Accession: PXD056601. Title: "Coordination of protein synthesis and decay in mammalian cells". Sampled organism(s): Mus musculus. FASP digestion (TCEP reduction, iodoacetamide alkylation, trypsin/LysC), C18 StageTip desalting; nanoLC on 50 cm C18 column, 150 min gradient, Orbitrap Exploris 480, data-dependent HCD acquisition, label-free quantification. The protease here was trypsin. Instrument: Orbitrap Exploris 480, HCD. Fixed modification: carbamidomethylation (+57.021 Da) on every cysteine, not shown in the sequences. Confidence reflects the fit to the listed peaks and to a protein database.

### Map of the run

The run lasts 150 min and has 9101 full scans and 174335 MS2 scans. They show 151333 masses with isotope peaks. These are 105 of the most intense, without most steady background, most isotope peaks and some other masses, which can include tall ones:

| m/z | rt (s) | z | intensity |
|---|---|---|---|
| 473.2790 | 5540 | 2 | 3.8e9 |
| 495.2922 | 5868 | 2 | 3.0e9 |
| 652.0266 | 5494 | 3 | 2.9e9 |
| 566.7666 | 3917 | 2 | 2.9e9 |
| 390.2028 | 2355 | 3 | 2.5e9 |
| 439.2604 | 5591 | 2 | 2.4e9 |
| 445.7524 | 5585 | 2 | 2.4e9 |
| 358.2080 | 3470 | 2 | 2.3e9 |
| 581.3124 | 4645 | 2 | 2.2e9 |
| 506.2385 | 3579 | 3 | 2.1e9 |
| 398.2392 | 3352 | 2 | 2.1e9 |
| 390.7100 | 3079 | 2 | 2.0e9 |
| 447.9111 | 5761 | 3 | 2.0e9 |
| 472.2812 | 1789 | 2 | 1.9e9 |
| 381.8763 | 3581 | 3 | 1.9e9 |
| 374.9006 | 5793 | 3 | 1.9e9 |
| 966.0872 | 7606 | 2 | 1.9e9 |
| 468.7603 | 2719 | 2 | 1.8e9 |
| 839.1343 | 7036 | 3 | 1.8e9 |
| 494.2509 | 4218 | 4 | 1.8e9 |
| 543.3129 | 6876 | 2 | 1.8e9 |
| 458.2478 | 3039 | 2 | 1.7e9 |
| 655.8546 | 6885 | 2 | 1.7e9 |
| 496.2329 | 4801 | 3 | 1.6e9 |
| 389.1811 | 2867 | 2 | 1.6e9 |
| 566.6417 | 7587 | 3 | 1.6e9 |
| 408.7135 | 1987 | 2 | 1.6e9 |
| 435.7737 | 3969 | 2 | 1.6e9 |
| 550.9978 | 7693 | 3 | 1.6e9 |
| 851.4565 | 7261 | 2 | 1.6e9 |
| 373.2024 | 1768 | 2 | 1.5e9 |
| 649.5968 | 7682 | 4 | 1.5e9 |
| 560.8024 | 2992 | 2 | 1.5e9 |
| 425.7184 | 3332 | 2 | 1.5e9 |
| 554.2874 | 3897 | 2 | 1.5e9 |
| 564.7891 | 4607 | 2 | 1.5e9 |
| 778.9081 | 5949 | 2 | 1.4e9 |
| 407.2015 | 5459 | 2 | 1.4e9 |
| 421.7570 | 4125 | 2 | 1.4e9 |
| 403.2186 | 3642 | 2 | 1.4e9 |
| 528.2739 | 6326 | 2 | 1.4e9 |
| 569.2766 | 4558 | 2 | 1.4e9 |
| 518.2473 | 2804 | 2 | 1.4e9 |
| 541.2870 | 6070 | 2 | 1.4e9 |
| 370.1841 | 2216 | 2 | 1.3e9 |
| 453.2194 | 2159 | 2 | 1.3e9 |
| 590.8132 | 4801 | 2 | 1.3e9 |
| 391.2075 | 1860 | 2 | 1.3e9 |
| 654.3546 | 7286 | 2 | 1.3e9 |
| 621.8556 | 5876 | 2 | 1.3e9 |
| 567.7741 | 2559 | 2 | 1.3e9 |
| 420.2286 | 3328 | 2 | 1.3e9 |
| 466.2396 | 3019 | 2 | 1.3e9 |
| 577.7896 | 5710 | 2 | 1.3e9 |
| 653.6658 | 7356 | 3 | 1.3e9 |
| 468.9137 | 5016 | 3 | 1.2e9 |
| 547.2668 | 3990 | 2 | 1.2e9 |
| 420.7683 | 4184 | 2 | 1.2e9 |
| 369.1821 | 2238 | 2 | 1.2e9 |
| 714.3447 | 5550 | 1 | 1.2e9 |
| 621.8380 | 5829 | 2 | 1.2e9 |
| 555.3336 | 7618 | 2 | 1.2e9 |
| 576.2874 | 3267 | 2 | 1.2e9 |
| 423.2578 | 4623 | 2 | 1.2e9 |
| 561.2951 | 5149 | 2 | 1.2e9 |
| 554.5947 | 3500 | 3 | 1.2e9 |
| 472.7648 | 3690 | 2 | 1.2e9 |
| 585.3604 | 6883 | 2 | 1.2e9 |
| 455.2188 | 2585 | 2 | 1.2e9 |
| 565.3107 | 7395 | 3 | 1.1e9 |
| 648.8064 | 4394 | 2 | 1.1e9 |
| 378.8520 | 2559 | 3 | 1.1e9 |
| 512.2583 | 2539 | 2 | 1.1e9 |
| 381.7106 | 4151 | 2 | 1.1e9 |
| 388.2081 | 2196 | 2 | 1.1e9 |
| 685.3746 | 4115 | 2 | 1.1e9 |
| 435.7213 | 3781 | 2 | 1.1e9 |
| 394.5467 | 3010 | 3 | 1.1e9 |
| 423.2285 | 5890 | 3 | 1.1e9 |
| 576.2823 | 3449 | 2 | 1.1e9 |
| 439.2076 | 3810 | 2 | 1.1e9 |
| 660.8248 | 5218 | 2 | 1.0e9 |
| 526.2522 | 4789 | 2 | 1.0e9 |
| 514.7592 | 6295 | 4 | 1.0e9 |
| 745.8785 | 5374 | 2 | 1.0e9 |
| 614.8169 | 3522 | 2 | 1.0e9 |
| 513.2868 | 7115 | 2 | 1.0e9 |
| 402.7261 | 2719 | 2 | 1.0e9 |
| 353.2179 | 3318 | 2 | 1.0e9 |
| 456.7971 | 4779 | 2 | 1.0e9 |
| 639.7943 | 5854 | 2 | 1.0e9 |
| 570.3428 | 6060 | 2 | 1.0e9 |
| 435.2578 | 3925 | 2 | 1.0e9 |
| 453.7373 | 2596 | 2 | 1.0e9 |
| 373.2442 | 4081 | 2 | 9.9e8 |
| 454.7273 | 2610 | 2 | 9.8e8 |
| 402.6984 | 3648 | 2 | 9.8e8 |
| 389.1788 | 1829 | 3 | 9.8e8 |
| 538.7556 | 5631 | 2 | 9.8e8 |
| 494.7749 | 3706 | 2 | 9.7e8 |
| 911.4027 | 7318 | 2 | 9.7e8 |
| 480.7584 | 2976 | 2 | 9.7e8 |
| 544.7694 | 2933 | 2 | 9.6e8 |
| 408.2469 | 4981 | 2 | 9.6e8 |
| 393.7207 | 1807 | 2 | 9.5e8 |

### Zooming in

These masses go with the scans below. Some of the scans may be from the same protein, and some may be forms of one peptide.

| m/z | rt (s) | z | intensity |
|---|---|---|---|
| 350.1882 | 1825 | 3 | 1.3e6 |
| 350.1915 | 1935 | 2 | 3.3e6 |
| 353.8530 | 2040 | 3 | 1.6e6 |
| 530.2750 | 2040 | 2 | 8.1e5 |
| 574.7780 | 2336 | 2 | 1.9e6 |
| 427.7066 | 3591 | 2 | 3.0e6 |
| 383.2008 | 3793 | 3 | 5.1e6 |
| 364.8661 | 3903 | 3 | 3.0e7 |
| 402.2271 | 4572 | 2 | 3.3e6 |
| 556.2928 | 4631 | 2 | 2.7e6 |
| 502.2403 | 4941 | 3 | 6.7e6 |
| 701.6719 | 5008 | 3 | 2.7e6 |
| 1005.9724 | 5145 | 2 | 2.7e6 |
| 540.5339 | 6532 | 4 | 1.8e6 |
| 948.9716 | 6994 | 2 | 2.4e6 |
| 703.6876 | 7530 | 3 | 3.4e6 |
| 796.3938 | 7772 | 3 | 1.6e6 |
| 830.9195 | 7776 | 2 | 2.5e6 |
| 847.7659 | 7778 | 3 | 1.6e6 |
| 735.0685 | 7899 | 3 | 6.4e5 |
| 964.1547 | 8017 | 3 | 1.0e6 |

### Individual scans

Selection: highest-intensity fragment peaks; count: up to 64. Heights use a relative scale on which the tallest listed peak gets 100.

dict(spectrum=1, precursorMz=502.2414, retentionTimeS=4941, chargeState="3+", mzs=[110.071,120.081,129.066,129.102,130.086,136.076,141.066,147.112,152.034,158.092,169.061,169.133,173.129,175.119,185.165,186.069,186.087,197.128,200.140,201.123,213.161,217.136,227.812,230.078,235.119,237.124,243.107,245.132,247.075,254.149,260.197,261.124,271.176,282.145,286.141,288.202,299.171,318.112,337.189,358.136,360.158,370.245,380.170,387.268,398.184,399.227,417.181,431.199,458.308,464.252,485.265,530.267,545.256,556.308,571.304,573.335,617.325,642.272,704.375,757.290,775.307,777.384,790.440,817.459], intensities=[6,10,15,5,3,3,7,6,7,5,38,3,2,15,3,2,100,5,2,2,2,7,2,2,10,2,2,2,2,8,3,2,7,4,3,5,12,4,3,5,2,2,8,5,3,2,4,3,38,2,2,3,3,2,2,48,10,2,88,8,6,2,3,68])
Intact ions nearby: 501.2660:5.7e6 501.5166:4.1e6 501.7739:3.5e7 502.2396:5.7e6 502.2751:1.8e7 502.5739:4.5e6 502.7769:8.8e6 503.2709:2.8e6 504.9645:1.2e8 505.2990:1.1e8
Proposed sequence: HPYFDDLDNQIK
Est. probability: 0.90
Explained peaks: 147.11 -> y1; 260.20 -> y2; 617.33 -> y5; 235.12 -> b2; 398.18 -> b3; 545.26 -> b4; 775.31 -> b6; 129.10 -> y1-H2O; 130.09 -> y1-NH3; 370.25 -> y3-H2O; 485.27 -> y4-NH3; 380.17 -> b3-H2O; 642.27 -> b5-H2O; 757.29 -> b6-H2O; 110.07 -> immonium H; 120.08 -> immonium F; 136.08 -> immonium Y

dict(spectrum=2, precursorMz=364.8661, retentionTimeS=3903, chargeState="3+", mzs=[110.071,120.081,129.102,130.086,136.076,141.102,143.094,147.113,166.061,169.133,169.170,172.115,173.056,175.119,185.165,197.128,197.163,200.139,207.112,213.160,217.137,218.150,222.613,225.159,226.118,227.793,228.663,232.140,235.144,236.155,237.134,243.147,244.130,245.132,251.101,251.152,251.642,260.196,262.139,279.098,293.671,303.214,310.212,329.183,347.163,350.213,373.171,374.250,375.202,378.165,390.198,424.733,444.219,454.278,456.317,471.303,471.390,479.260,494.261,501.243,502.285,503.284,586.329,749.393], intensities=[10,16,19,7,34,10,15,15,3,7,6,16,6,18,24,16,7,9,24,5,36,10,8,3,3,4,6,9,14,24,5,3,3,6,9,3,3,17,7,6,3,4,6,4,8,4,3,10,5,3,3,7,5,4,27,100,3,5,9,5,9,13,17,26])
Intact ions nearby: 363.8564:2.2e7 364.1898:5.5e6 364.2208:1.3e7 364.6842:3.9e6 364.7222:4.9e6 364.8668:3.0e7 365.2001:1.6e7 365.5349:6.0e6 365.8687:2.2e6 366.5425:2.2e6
Proposed sequence: MLVYDPAKR
Est. probability: 0.99
Explained peaks: 175.12 -> y1; 303.21 -> y2; 374.25 -> y3; 471.30 -> y4; 236.16 -> y4 2+; 586.33 -> y5; 293.67 -> y5 2+; 749.39 -> y6; 375.20 -> y6 2+; 424.73 -> y7 2+; 245.13 -> b2; 454.28 -> y4-NH3; 217.14 -> a2; 185.17 -> int. LV-CO; 200.14 -> int. AK; 213.16 -> int. LV; 251.10 -> int. YD-CO; 279.10 -> int. YD; 378.17 -> int. VYD; 136.08 -> immonium Y

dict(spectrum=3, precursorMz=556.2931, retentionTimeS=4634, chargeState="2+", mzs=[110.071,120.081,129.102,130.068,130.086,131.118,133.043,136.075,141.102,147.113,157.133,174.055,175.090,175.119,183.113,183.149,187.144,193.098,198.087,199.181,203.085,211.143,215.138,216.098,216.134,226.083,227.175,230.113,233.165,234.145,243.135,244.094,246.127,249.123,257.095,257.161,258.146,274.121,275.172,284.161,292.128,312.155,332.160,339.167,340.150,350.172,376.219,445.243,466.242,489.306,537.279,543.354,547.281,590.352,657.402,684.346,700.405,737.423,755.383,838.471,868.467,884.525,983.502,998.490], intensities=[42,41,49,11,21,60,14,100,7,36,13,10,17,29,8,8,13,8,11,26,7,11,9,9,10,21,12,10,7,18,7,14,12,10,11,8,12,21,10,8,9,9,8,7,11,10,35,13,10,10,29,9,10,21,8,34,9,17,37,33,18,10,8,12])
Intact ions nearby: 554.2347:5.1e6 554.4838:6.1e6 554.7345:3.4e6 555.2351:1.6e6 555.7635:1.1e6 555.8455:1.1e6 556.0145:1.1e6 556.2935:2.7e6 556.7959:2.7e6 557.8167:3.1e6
Proposed sequence: LCTFTITQK
Est. probability: 0.99
Explained peaks: 147.11 -> y1; 275.17 -> y2; 376.22 -> y3; 489.31 -> y4; 590.35 -> y5; 737.42 -> y6; 838.47 -> y7; 998.49 -> y8; 274.12 -> b2; 129.10 -> y1-H2O; 130.09 -> y1-NH3; 257.16 -> y2-H2O; 258.15 -> y2-NH3; 246.13 -> a2; 547.28 -> precursor-H2O 2+; 332.16 -> int. TFT-H2O; 350.17 -> int. TFT; 120.08 -> immonium F; 133.04 -> immonium C(cam)
Apparently also in the isolation window: QDIAFAYQR, charge 2, m/z 556.28; its peaks: 175.12 -> y1; 244.09 -> b2; 466.24 -> y3; 537.28 -> y4; 684.35 -> y5; 755.38 -> y6; 868.47 -> y7; 983.50 -> y8

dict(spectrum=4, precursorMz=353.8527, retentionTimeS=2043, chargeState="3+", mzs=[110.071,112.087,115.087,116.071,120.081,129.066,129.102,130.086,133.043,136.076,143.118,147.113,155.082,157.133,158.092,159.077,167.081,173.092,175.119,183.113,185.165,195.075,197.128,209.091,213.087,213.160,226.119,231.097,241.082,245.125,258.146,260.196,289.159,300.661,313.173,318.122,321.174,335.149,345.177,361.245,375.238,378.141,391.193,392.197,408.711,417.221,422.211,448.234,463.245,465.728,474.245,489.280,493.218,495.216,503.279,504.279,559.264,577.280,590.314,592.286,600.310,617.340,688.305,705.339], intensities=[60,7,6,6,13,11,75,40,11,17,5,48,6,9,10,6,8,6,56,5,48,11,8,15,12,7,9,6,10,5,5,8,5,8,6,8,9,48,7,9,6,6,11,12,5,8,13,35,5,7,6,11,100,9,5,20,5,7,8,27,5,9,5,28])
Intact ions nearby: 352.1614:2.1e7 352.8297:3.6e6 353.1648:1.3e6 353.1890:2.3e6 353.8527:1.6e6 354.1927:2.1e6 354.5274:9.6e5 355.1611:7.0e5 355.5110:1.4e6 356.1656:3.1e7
Proposed sequence: EEALQADRK
Est. probability: 0.90
Explained peaks: 147.11 -> y1; 489.28 -> y4; 617.34 -> y5; 129.10 -> y1-H2O; 130.09 -> y1-NH3; 600.31 -> y5-NH3; 300.66 -> y5-NH3 2+; 241.08 -> b2-H2O; 231.10 -> a2; 112.09 -> immonium R-NH3

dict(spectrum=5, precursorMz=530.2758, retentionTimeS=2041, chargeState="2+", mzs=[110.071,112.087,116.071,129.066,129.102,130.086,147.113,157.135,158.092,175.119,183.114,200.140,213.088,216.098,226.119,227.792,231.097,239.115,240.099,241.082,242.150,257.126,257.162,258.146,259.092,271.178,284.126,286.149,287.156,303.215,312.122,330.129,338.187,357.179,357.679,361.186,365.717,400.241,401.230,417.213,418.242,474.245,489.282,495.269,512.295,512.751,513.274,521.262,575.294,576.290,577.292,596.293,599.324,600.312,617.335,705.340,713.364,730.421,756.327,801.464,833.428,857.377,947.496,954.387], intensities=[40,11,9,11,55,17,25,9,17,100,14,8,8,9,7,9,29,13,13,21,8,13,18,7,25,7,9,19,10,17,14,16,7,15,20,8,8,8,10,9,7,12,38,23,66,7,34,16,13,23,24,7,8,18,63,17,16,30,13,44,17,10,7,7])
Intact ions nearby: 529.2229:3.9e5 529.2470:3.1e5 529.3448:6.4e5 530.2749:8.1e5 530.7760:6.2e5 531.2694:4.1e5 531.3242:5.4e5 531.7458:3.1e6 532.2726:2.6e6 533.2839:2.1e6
The same neutral mass as scan 4, at another charge and at about the same time. Shared peaks include scan 4's y1, y4 and y5.
Proposed sequence: EEALQADRK
Est. probability: 0.99
Explained peaks: 147.11 -> y1; 303.22 -> y2; 418.24 -> y3; 489.28 -> y4; 617.34 -> y5; 730.42 -> y6; 365.72 -> y6 2+; 801.46 -> y7; 401.23 -> y7 2+; 259.09 -> b2; 330.13 -> b3; 129.10 -> y1-H2O; 130.09 -> y1-NH3; 599.32 -> y5-H2O; 600.31 -> y5-NH3; 241.08 -> b2-H2O; 312.12 -> b3-H2O; 231.10 -> a2; 521.26 -> precursor-H2O 2+; 112.09 -> immonium R-NH3

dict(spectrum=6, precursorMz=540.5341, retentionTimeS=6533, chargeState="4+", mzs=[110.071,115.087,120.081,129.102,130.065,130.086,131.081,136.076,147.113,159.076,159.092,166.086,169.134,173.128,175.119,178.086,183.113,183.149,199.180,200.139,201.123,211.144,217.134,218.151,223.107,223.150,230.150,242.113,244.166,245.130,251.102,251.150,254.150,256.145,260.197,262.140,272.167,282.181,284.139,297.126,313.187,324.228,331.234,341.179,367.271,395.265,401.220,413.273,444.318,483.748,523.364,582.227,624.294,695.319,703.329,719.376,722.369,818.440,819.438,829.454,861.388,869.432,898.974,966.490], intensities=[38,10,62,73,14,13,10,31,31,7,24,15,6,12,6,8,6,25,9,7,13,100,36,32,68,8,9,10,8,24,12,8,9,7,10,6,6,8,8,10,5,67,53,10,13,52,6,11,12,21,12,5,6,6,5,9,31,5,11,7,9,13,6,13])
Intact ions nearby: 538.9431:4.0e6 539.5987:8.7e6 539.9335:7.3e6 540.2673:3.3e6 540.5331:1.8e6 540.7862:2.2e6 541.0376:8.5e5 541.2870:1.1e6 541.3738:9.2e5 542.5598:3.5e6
Proposed sequence: SYLSASLSEHHMATLASIIK
Est. probability: 0.90
Explained peaks: 147.11 -> y1; 260.20 -> y2; 719.38 -> y13 2+; 819.44 -> y15 2+; 251.10 -> b2; 722.37 -> b7; 129.10 -> y1-H2O; 130.09 -> y1-NH3; 223.11 -> a2; 110.07 -> immonium H; 136.08 -> immonium Y

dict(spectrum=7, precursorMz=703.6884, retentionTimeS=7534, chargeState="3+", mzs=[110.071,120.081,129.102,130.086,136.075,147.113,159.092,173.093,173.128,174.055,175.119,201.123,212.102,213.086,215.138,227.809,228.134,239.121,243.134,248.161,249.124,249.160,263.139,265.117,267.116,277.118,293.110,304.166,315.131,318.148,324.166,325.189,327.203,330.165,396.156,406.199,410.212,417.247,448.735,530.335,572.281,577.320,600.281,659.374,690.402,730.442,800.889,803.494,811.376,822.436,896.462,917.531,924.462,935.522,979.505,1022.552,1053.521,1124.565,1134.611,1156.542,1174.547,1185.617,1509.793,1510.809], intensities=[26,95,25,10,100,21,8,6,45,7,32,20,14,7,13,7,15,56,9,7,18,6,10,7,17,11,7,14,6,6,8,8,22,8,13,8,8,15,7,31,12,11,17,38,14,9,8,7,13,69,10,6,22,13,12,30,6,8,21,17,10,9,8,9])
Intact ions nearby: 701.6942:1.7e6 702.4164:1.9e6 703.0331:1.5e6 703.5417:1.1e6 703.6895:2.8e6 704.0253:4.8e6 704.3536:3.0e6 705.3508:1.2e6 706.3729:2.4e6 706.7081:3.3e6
Proposed sequence: FESVHPNIYSIYELLER
Est. probability: 0.90
Explained peaks: 175.12 -> y1; 304.17 -> y2; 417.25 -> y3; 530.34 -> y4; 659.37 -> y5; 822.44 -> y6; 935.52 -> y7; 1022.55 -> y8; 1185.62 -> y9; 1509.79 -> y12; 277.12 -> b2; 600.28 -> b5; 811.38 -> b7; 924.46 -> b8; 1174.55 -> b10; 1156.54 -> b10-H2O; 249.12 -> a2; 572.28 -> a5; 896.46 -> a8; 173.13 -> int. SI-CO; 201.12 -> int. SI; 212.10 -> int. PN; 215.14 -> int. EL-CO; 228.13 -> int. NI; 243.13 -> int. EL; 324.17 -> int. SVH; 325.19 -> int. PNI; 406.20 -> int. IYE; 110.07 -> immonium H; 120.08 -> immonium F; 136.08 -> immonium Y

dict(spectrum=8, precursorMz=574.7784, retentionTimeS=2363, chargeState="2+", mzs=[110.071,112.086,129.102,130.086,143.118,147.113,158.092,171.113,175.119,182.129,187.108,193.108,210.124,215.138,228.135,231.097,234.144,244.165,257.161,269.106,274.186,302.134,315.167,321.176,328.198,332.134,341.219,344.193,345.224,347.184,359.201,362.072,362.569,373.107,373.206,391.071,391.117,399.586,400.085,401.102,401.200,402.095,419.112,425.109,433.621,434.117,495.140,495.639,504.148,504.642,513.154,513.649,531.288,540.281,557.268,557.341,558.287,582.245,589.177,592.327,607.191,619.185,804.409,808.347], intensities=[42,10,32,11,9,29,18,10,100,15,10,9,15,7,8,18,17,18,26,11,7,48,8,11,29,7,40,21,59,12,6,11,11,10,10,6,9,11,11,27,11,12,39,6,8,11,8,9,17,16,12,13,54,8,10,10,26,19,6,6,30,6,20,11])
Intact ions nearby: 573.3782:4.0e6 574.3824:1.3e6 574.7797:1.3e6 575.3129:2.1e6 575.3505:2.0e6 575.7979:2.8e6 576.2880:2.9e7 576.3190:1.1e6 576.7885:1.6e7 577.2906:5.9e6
Proposed sequence: HMQANPEPPK
Est. probability: 0.99
Explained peaks: 147.11 -> y1; 244.17 -> y2; 341.22 -> y3; 269.11 -> b2; 582.25 -> b5; 808.35 -> b7; 129.10 -> y1-H2O; 130.09 -> y1-NH3; 110.07 -> immonium H

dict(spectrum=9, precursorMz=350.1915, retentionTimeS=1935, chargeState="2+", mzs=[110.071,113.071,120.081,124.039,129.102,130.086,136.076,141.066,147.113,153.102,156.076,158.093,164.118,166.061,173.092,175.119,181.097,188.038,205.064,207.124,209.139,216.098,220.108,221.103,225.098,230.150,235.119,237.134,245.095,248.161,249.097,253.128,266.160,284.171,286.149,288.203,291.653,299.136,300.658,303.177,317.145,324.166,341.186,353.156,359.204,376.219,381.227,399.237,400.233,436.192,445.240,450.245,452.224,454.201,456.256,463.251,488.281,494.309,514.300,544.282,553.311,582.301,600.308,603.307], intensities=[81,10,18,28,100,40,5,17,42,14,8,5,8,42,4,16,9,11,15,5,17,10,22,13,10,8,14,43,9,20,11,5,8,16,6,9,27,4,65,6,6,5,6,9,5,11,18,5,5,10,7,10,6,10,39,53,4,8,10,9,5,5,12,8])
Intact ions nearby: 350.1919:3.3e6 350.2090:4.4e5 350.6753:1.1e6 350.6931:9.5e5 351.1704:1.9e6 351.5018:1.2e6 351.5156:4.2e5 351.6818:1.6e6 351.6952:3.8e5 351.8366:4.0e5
Proposed sequence: VHSGATK
Est. probability: 0.98
Explained peaks: 147.11 -> y1; 248.16 -> y2; 376.22 -> y4; 463.25 -> y5; 600.31 -> y6; 300.66 -> y6 2+; 237.13 -> b2; 324.17 -> b3; 452.22 -> b5; 129.10 -> y1-H2O; 130.09 -> y1-NH3; 230.15 -> y2-H2O; 445.24 -> y5-H2O; 582.30 -> y6-H2O; 291.65 -> y6-H2O 2+; 209.14 -> a2; 341.19 -> precursor-H2O 2+; 173.09 -> int. AT; 216.10 -> int. SGA; 225.10 -> int. HS; 317.15 -> int. SGAT; 353.16 -> int. HSGA; 110.07 -> immonium H

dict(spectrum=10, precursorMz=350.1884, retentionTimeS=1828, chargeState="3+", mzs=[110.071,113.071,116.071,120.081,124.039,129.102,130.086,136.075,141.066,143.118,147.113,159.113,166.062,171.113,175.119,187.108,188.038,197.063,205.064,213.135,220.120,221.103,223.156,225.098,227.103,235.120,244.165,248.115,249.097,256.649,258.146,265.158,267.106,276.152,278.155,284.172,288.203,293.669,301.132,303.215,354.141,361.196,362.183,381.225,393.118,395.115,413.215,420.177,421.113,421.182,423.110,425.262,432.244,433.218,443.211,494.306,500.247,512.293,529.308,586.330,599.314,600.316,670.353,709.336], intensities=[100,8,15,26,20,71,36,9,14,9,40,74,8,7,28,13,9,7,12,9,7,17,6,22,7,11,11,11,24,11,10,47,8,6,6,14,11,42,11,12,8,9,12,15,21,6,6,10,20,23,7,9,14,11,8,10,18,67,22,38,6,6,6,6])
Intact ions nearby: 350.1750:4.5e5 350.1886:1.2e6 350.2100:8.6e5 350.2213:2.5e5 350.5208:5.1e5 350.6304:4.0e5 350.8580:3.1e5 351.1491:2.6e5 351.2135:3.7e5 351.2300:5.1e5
Proposed sequence: QHLAVSHEK
Est. probability: 0.99
Explained peaks: 147.11 -> y1; 276.15 -> y2; 413.22 -> y3; 500.25 -> y4; 599.31 -> y5; 670.35 -> y6; 129.10 -> y1-H2O; 130.09 -> y1-NH3; 258.15 -> y2-H2O; 248.12 -> b2-H2O; 249.10 -> b2-NH3; 361.20 -> b3-H2O; 362.18 -> b3-NH3; 433.22 -> b4-NH3; 443.21 -> b8-NH3 2+; 354.14 -> int. SHE; 110.07 -> immonium H

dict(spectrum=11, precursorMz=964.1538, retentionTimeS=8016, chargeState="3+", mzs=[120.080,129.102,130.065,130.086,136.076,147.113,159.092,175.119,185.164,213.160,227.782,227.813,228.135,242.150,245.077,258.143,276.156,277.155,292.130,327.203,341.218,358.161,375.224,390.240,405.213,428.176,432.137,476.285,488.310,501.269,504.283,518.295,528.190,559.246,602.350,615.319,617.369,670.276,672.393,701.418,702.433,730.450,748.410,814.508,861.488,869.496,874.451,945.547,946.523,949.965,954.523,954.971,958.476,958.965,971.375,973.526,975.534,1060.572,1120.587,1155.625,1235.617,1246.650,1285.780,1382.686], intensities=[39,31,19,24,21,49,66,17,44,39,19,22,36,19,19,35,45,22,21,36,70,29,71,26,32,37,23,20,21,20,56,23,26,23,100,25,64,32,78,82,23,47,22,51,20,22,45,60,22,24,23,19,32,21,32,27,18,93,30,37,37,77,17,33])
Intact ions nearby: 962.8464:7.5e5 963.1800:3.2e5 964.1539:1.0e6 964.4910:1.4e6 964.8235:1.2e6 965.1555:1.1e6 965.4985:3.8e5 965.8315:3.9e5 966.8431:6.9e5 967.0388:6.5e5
Proposed sequence: LVQYLLMNPTNDGGQWDMLVNIVEK
Est. probability: 0.99
Explained peaks: 147.11 -> y1; 276.16 -> y2; 375.22 -> y3; 488.31 -> y4; 602.35 -> y5; 701.42 -> y6; 814.51 -> y7; 945.55 -> y8; 1060.57 -> y9; 1246.65 -> y10; 958.48 -> y17 2+; 213.16 -> b2; 341.22 -> b3; 504.28 -> b4; 617.37 -> b5; 730.45 -> b6; 861.49 -> b7; 975.53 -> b8; 129.10 -> y1-H2O; 130.09 -> y1-NH3; 258.14 -> y2-H2O; 615.32 -> y10-NH3 2+; 1155.63 -> b10-H2O; 185.16 -> a2; 476.29 -> a4; 228.14 -> int. VQ; 277.16 -> int. YL; 292.13 -> int. QY; 327.20 -> int. LVN; 390.24 -> int. YLL; 405.21 -> int. QYL; 428.18 -> int. PTND; 518.30 -> int. QYLL; 136.08 -> immonium Y; 159.09 -> immonium W

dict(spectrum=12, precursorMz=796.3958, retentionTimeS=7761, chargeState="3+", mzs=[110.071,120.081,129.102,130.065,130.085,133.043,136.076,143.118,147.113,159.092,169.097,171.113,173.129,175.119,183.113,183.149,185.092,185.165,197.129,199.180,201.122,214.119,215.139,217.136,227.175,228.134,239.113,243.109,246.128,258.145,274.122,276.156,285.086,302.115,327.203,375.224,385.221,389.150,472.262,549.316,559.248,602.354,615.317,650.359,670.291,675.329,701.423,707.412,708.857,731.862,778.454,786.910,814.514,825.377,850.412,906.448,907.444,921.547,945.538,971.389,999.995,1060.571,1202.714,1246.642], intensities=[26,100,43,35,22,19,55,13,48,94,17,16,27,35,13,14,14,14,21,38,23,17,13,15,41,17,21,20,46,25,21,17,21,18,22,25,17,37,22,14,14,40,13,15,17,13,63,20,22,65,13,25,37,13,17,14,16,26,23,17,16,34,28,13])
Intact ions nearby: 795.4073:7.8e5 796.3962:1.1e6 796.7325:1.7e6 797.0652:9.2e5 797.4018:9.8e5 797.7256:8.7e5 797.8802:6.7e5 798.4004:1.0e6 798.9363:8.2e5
Compared with scan 11, this peptide measures about 503.27 Da lighter. Recurring here: that scan's y2, y3, y5, y6, y7, y8, y9 and y10. Shifted by that mass: that scan's b6 to 227.18 (b2 here), b8 to 472.26 (b4 here).
Proposed sequence: LLMNPTNDGGQWDMLVNIVEK
Est. probability: 0.99
Explained peaks: 147.11 -> y1; 276.16 -> y2; 375.22 -> y3; 602.35 -> y5; 701.42 -> y6; 814.51 -> y7; 945.54 -> y8; 1060.57 -> y9; 1246.64 -> y10; 227.18 -> b2; 472.26 -> b4; 129.10 -> y1-H2O; 130.09 -> y1-NH3; 258.15 -> y2-H2O; 615.32 -> y10-NH3 2+; 850.41 -> y15-H2O 2+; 199.18 -> a2; 243.11 -> int. GGQ; 327.20 -> int. LVN; 159.09 -> immonium W

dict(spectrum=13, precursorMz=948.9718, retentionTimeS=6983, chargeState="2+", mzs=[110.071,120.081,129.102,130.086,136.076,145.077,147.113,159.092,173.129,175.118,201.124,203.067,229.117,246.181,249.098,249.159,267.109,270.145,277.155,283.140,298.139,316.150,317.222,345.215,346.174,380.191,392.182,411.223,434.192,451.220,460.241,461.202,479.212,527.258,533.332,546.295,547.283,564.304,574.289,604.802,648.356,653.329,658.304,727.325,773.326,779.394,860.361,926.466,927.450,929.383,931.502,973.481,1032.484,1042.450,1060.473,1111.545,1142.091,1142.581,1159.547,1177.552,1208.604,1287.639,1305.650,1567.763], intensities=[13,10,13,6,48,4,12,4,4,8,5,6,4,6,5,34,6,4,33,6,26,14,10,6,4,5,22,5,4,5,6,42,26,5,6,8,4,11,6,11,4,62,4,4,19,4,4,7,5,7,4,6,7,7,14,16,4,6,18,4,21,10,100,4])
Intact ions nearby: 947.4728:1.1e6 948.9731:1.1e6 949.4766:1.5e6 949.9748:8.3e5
Proposed sequence: YLDSIPPGQFMDSSLVK
Est. probability: 0.99
Explained peaks: 147.11 -> y1; 246.18 -> y2; 533.33 -> y5; 648.36 -> y6; 779.39 -> y7; 926.47 -> y8; 1111.55 -> y10; 1208.60 -> y11; 604.80 -> y11 2+; 1305.65 -> y12; 653.33 -> y12 2+; 277.16 -> b2; 392.18 -> b3; 479.21 -> b4; 129.10 -> y1-H2O; 130.09 -> y1-NH3; 1287.64 -> y12-H2O; 461.20 -> b4-H2O; 574.29 -> b5-H2O; 249.16 -> a2; 451.22 -> a4; 173.13 -> int. SI-CO; 201.12 -> int. SI; 203.07 -> int. DS; 229.12 -> int. LD; 283.14 -> int. PGQ; 298.14 -> int. LDS-H2O; 316.15 -> int. LDS; 380.19 -> int. PPGQ; 527.26 -> int. PPGQF; 658.30 -> int. PPGQFM; 120.08 -> immonium F; 136.08 -> immonium Y

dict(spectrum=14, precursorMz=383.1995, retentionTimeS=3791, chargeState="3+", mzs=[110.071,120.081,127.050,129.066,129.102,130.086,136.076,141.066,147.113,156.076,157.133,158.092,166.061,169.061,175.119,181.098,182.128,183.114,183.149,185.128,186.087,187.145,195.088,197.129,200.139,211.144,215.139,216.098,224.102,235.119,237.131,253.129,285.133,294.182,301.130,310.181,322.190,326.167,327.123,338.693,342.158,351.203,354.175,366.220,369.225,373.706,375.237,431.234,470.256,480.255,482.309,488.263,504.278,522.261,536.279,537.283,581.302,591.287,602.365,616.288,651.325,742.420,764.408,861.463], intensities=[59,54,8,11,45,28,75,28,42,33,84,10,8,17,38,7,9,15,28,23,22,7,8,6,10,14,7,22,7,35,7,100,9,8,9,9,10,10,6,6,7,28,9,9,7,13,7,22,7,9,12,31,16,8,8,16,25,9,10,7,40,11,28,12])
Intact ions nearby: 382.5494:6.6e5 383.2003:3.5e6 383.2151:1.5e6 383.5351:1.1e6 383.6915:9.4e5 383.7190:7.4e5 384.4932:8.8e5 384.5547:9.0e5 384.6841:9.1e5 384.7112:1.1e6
Proposed sequence: ANTPLYHGFK
Est. probability: 0.99
Explained peaks: 147.11 -> y1; 294.18 -> y2; 351.20 -> y3; 488.26 -> y4; 651.33 -> y5; 326.17 -> y5 2+; 764.41 -> y6; 861.46 -> y7; 431.23 -> y7 2+; 186.09 -> b2; 129.10 -> y1-H2O; 130.09 -> y1-NH3; 169.06 -> b2-NH3; 158.09 -> a2; 342.16 -> int. HGF; 110.07 -> immonium H; 120.08 -> immonium F; 136.08 -> immonium Y

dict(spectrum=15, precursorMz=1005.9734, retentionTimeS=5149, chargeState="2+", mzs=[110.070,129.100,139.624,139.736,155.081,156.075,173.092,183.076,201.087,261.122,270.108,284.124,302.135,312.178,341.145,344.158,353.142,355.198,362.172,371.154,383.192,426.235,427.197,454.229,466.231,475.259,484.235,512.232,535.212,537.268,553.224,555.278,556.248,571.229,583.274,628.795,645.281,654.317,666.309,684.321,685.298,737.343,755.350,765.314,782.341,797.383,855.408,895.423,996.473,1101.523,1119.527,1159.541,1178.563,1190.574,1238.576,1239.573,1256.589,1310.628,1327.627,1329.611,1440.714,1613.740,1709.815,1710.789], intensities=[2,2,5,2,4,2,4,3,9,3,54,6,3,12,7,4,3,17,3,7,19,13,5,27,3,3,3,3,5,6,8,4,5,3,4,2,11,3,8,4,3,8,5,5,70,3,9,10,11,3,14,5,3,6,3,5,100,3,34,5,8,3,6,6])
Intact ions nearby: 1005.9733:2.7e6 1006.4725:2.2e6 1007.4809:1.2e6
Proposed sequence: EATPGDIAPYTIPEEDRH
Est. probability: 0.99
Explained peaks: 156.08 -> y1; 312.18 -> y2; 556.25 -> y4; 685.30 -> y5; 782.34 -> y6; 895.42 -> y7; 996.47 -> y8; 1159.54 -> y9; 1256.59 -> y10; 628.80 -> y10 2+; 1327.63 -> y11; 1440.71 -> y12; 1709.82 -> y15; 855.41 -> y15 2+; 201.09 -> b2; 302.14 -> b3; 571.23 -> b6; 684.32 -> b7; 755.35 -> b8; 765.31 -> y6-NH3; 1238.58 -> y10-H2O; 1239.57 -> y10-NH3; 183.08 -> b2-H2O; 284.12 -> b3-H2O; 553.22 -> b6-H2O; 666.31 -> b7-H2O; 737.34 -> b8-H2O; 173.09 -> a2; 155.08 -> int. PG; 261.12 -> int. PY; 270.11 -> int. PGD; 344.16 -> int. PYT-H2O; 362.17 -> int. PYT; 371.15 -> int. TPGD; 383.19 -> int. PGDI; 454.23 -> int. PGDIA; 110.07 -> immonium H

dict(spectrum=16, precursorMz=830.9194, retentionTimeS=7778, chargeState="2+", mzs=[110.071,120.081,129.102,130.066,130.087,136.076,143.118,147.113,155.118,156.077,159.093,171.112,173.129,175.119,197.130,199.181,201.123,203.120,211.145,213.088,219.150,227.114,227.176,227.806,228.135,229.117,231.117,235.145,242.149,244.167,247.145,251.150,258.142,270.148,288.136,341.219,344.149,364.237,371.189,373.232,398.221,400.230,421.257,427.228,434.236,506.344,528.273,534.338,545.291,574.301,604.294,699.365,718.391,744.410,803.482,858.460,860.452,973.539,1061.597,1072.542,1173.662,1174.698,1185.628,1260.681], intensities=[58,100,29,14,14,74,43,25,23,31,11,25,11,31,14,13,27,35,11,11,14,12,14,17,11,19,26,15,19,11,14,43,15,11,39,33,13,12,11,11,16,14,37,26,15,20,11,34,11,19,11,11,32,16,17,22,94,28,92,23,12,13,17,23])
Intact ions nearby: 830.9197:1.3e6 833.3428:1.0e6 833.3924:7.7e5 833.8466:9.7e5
Proposed sequence: GISSMLDVNGLFSLAH
Est. probability: 0.99
Explained peaks: 156.08 -> y1; 227.11 -> y2; 427.23 -> y4; 574.30 -> y5; 744.41 -> y7; 858.46 -> y8; 1072.54 -> y10; 1185.63 -> y11; 171.11 -> b2; 258.14 -> b3; 143.12 -> a2; 110.07 -> immonium H; 120.08 -> immonium F

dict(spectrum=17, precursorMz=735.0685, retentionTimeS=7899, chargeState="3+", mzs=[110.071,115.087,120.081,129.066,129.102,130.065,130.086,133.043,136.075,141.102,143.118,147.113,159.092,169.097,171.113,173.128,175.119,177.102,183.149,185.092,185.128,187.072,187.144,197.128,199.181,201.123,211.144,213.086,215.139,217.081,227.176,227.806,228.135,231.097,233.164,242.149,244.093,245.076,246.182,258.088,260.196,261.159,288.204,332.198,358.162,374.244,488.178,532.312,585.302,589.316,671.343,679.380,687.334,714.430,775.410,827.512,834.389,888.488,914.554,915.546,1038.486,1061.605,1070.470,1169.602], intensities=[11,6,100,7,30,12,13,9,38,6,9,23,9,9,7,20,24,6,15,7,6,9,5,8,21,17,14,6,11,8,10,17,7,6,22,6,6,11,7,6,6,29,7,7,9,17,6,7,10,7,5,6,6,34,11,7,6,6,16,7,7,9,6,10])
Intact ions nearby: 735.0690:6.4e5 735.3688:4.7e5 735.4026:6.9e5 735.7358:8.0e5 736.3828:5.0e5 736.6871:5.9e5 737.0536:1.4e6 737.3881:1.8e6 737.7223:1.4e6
Proposed sequence: LFLAPLPCTEFSLGQQLLR
Est. probability: 0.90
Explained peaks: 175.12 -> y1; 288.20 -> y2; 714.43 -> y6; 827.51 -> y7; 914.55 -> y8; 1061.61 -> y9; 261.16 -> b2; 374.24 -> b3; 233.16 -> a2; 332.20 -> int. FLA; 488.18 -> int. PCTE; 120.08 -> immonium F; 133.04 -> immonium C(cam)

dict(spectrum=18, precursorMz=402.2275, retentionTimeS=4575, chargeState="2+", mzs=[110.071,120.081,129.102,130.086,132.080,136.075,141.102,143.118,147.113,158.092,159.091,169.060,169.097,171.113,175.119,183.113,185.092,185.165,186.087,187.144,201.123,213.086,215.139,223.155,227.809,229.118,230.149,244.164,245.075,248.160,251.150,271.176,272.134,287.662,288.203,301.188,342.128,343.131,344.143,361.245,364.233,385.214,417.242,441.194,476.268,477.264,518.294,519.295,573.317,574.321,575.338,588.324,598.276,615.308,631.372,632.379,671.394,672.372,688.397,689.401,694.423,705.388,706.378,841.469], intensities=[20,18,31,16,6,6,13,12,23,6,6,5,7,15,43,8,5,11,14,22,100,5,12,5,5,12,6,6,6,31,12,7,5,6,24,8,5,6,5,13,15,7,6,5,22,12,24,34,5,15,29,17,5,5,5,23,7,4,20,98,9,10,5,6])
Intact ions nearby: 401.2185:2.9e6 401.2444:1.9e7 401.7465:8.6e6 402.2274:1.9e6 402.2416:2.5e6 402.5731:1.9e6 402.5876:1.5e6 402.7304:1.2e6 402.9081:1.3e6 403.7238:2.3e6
Proposed sequence: DLVDITK
Est. probability: 0.90
Explained peaks: 147.11 -> y1; 248.16 -> y2; 361.25 -> y3; 476.27 -> y4; 575.34 -> y5; 229.12 -> b2; 129.10 -> y1-H2O; 130.09 -> y1-NH3; 230.15 -> y2-H2O; 671.39 -> y6-NH3; 201.12 -> a2

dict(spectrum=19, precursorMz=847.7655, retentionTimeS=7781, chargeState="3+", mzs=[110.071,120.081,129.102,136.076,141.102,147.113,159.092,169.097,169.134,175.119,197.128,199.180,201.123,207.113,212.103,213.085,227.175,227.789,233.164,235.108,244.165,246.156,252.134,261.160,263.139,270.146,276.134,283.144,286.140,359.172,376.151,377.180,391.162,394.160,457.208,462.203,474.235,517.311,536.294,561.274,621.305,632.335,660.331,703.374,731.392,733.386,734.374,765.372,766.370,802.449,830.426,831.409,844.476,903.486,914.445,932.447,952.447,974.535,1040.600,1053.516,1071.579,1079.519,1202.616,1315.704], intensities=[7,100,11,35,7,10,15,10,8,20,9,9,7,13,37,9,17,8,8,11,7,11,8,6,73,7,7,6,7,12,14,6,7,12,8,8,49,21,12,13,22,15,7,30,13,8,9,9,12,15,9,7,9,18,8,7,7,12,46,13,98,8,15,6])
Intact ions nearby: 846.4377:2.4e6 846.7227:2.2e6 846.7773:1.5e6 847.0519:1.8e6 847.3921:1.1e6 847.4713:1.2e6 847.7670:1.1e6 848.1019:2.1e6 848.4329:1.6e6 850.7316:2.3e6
Proposed sequence: FQDAVVANSFFIMPATVADATAVR
Est. probability: 0.99
Explained peaks: 175.12 -> y1; 517.31 -> y5; 632.34 -> y6; 703.37 -> y7; 802.45 -> y8; 903.49 -> y9; 974.54 -> y10; 1071.58 -> y11; 536.29 -> y11 2+; 1202.62 -> y12; 1315.70 -> y13; 276.13 -> b2; 391.16 -> b3; 462.20 -> b4; 561.27 -> b5; 660.33 -> b6; 932.45 -> b9; 1079.52 -> b10; 914.45 -> b9-H2O; 141.10 -> int. PA-CO; 169.10 -> int. PA; 201.12 -> int. TV; 207.11 -> int. SF-CO; 233.16 -> int. FI-CO; 235.11 -> int. SF; 252.13 -> int. PAT-H2O; 261.16 -> int. FI; 270.15 -> int. PAT; 286.14 -> int. DAV; 120.08 -> immonium F

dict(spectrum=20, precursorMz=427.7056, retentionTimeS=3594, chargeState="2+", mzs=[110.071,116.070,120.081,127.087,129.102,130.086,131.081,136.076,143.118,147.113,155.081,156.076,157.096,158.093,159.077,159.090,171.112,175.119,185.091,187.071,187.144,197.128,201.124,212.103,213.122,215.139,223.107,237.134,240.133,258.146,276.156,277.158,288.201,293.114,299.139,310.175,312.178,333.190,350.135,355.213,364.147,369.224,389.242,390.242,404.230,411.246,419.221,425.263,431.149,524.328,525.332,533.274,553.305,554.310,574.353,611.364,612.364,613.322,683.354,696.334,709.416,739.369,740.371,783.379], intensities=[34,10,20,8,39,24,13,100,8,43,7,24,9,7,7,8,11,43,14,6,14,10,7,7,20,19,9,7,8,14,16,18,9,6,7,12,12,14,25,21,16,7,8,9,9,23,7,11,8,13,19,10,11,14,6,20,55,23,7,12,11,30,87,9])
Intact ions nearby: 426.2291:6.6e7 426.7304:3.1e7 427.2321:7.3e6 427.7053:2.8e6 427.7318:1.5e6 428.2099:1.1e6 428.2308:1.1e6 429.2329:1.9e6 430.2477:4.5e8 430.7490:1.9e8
Proposed sequence: ASYEAWK
Est. probability: 0.99
Explained peaks: 147.11 -> y1; 333.19 -> y2; 404.23 -> y3; 533.27 -> y4; 696.33 -> y5; 783.38 -> y6; 159.08 -> b2; 129.10 -> y1-H2O; 130.09 -> y1-NH3; 131.08 -> a2; 136.08 -> immonium Y; 159.09 -> immonium W

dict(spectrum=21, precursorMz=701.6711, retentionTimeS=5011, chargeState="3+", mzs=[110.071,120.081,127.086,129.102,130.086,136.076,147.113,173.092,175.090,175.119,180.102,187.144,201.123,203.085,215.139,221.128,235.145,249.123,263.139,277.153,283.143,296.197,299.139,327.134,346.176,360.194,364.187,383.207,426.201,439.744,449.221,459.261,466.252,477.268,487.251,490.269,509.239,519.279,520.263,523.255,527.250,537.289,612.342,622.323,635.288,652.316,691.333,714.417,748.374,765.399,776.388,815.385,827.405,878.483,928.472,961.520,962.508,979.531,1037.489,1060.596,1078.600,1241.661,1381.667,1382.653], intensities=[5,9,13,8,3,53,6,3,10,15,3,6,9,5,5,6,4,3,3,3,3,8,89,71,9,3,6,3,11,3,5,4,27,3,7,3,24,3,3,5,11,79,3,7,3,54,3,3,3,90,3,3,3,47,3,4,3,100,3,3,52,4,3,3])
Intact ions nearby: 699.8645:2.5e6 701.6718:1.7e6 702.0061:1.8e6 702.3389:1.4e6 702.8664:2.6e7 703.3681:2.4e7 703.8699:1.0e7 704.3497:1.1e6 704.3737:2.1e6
Proposed sequence: AMTFTAVSEKDNQEGTFVK
Est. probability: 0.60
Close rivals: another sequence or form (confidence 0.40)
Explained peaks: 147.11 -> y1; 1037.49 -> y9; 1381.67 -> y12; 691.33 -> y12 2+; 776.39 -> y14 2+; 203.09 -> b2; 129.10 -> y1-H2O; 130.09 -> y1-NH3; 477.27 -> y4-NH3; 175.09 -> a2; 120.08 -> immonium F

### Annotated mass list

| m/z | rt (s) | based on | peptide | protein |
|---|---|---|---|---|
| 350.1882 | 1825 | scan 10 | QHLAVSHEK | Ubr4 |
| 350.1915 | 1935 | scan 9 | VHSGATK | Blmh |
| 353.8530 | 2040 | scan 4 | EEALQADRK | Ubr4 |
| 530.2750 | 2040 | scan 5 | EEALQADRK | Ubr4 |
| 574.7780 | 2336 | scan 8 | HMQANPEPPK | Rsu1 |
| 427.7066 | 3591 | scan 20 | ASYEAWK | Ubr4 |
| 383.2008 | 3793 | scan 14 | ANTPLYHGFK | Ubr4 |
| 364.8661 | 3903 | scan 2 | MLVYDPAKR | Cdk1 |
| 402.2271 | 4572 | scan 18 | DLVDITK | - |
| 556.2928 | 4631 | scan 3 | LCTFTITQK | Ubr4 |
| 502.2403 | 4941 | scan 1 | HPYFDDLDNQIK | Cdk1 |
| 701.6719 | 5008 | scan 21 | AMTFTAVSEKDNQEGTFVK (uncertain) | Blmh, if the peptide is right |
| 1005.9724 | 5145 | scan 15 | EATPGDIAPYTIPEEDRH | Ipo7 |
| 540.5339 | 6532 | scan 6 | SYLSASLSEHHMATLASIIK | Ubr4 |
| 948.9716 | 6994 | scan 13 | YLDSIPPGQFMDSSLVK | Cdk1 |
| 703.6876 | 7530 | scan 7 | FESVHPNIYSIYELLER | Agap1 |
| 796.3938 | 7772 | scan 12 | LLMNPTNDGGQWDMLVNIVEK | Blmh |
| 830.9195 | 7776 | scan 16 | GISSMLDVNGLFSLAH | Rsu1 |
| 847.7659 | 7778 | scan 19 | FQDAVVANSFFIMPATVADATAVR | Ubr4 |
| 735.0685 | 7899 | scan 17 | LFLAPLPCTEFSLGQQLLR | Agap1 |
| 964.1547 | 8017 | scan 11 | LVQYLLMNPTNDGGQWDMLVNIVEK | Blmh |

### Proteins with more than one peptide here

- Scans 1, 2 and 13: 3 peptides of Cyclin-dependent kinase 1 (Cdk1, P11440). These scans cover residues 90-106, 267-275 and 284-295 of its 297 residues.
- Scans 3, 4, 5, 6, 10, 14, 19 and 20: 7 peptides of E3 ubiquitin-protein ligase UBR4 (Ubr4, A2AN08). These scans cover residues 273-296, 672-691, 903-912, 1660-1668, 1908-1916, 2390-2398 and 4063-4069 of its 5180 residues.
- Scans 7 and 17: 2 peptides of Arf-GAP with GTPase, ANK repeat and PH domain-containing protein 1 (Agap1, Q8BXK8). These scans cover residues 20-36 and 720-738 of its 857 residues.
- Scans 8 and 16: 2 peptides of Ras suppressor protein 1 (Rsu1, Q01730). These scans cover residues 26-41 and 249-258 of its 277 residues.
- Scans 9, 11 and 12: 3 peptides of Bleomycin hydrolase (Blmh, Q8R016). These scans cover residues 132-156 and 196-202 of its 455 residues. Scan 21 may belong here too.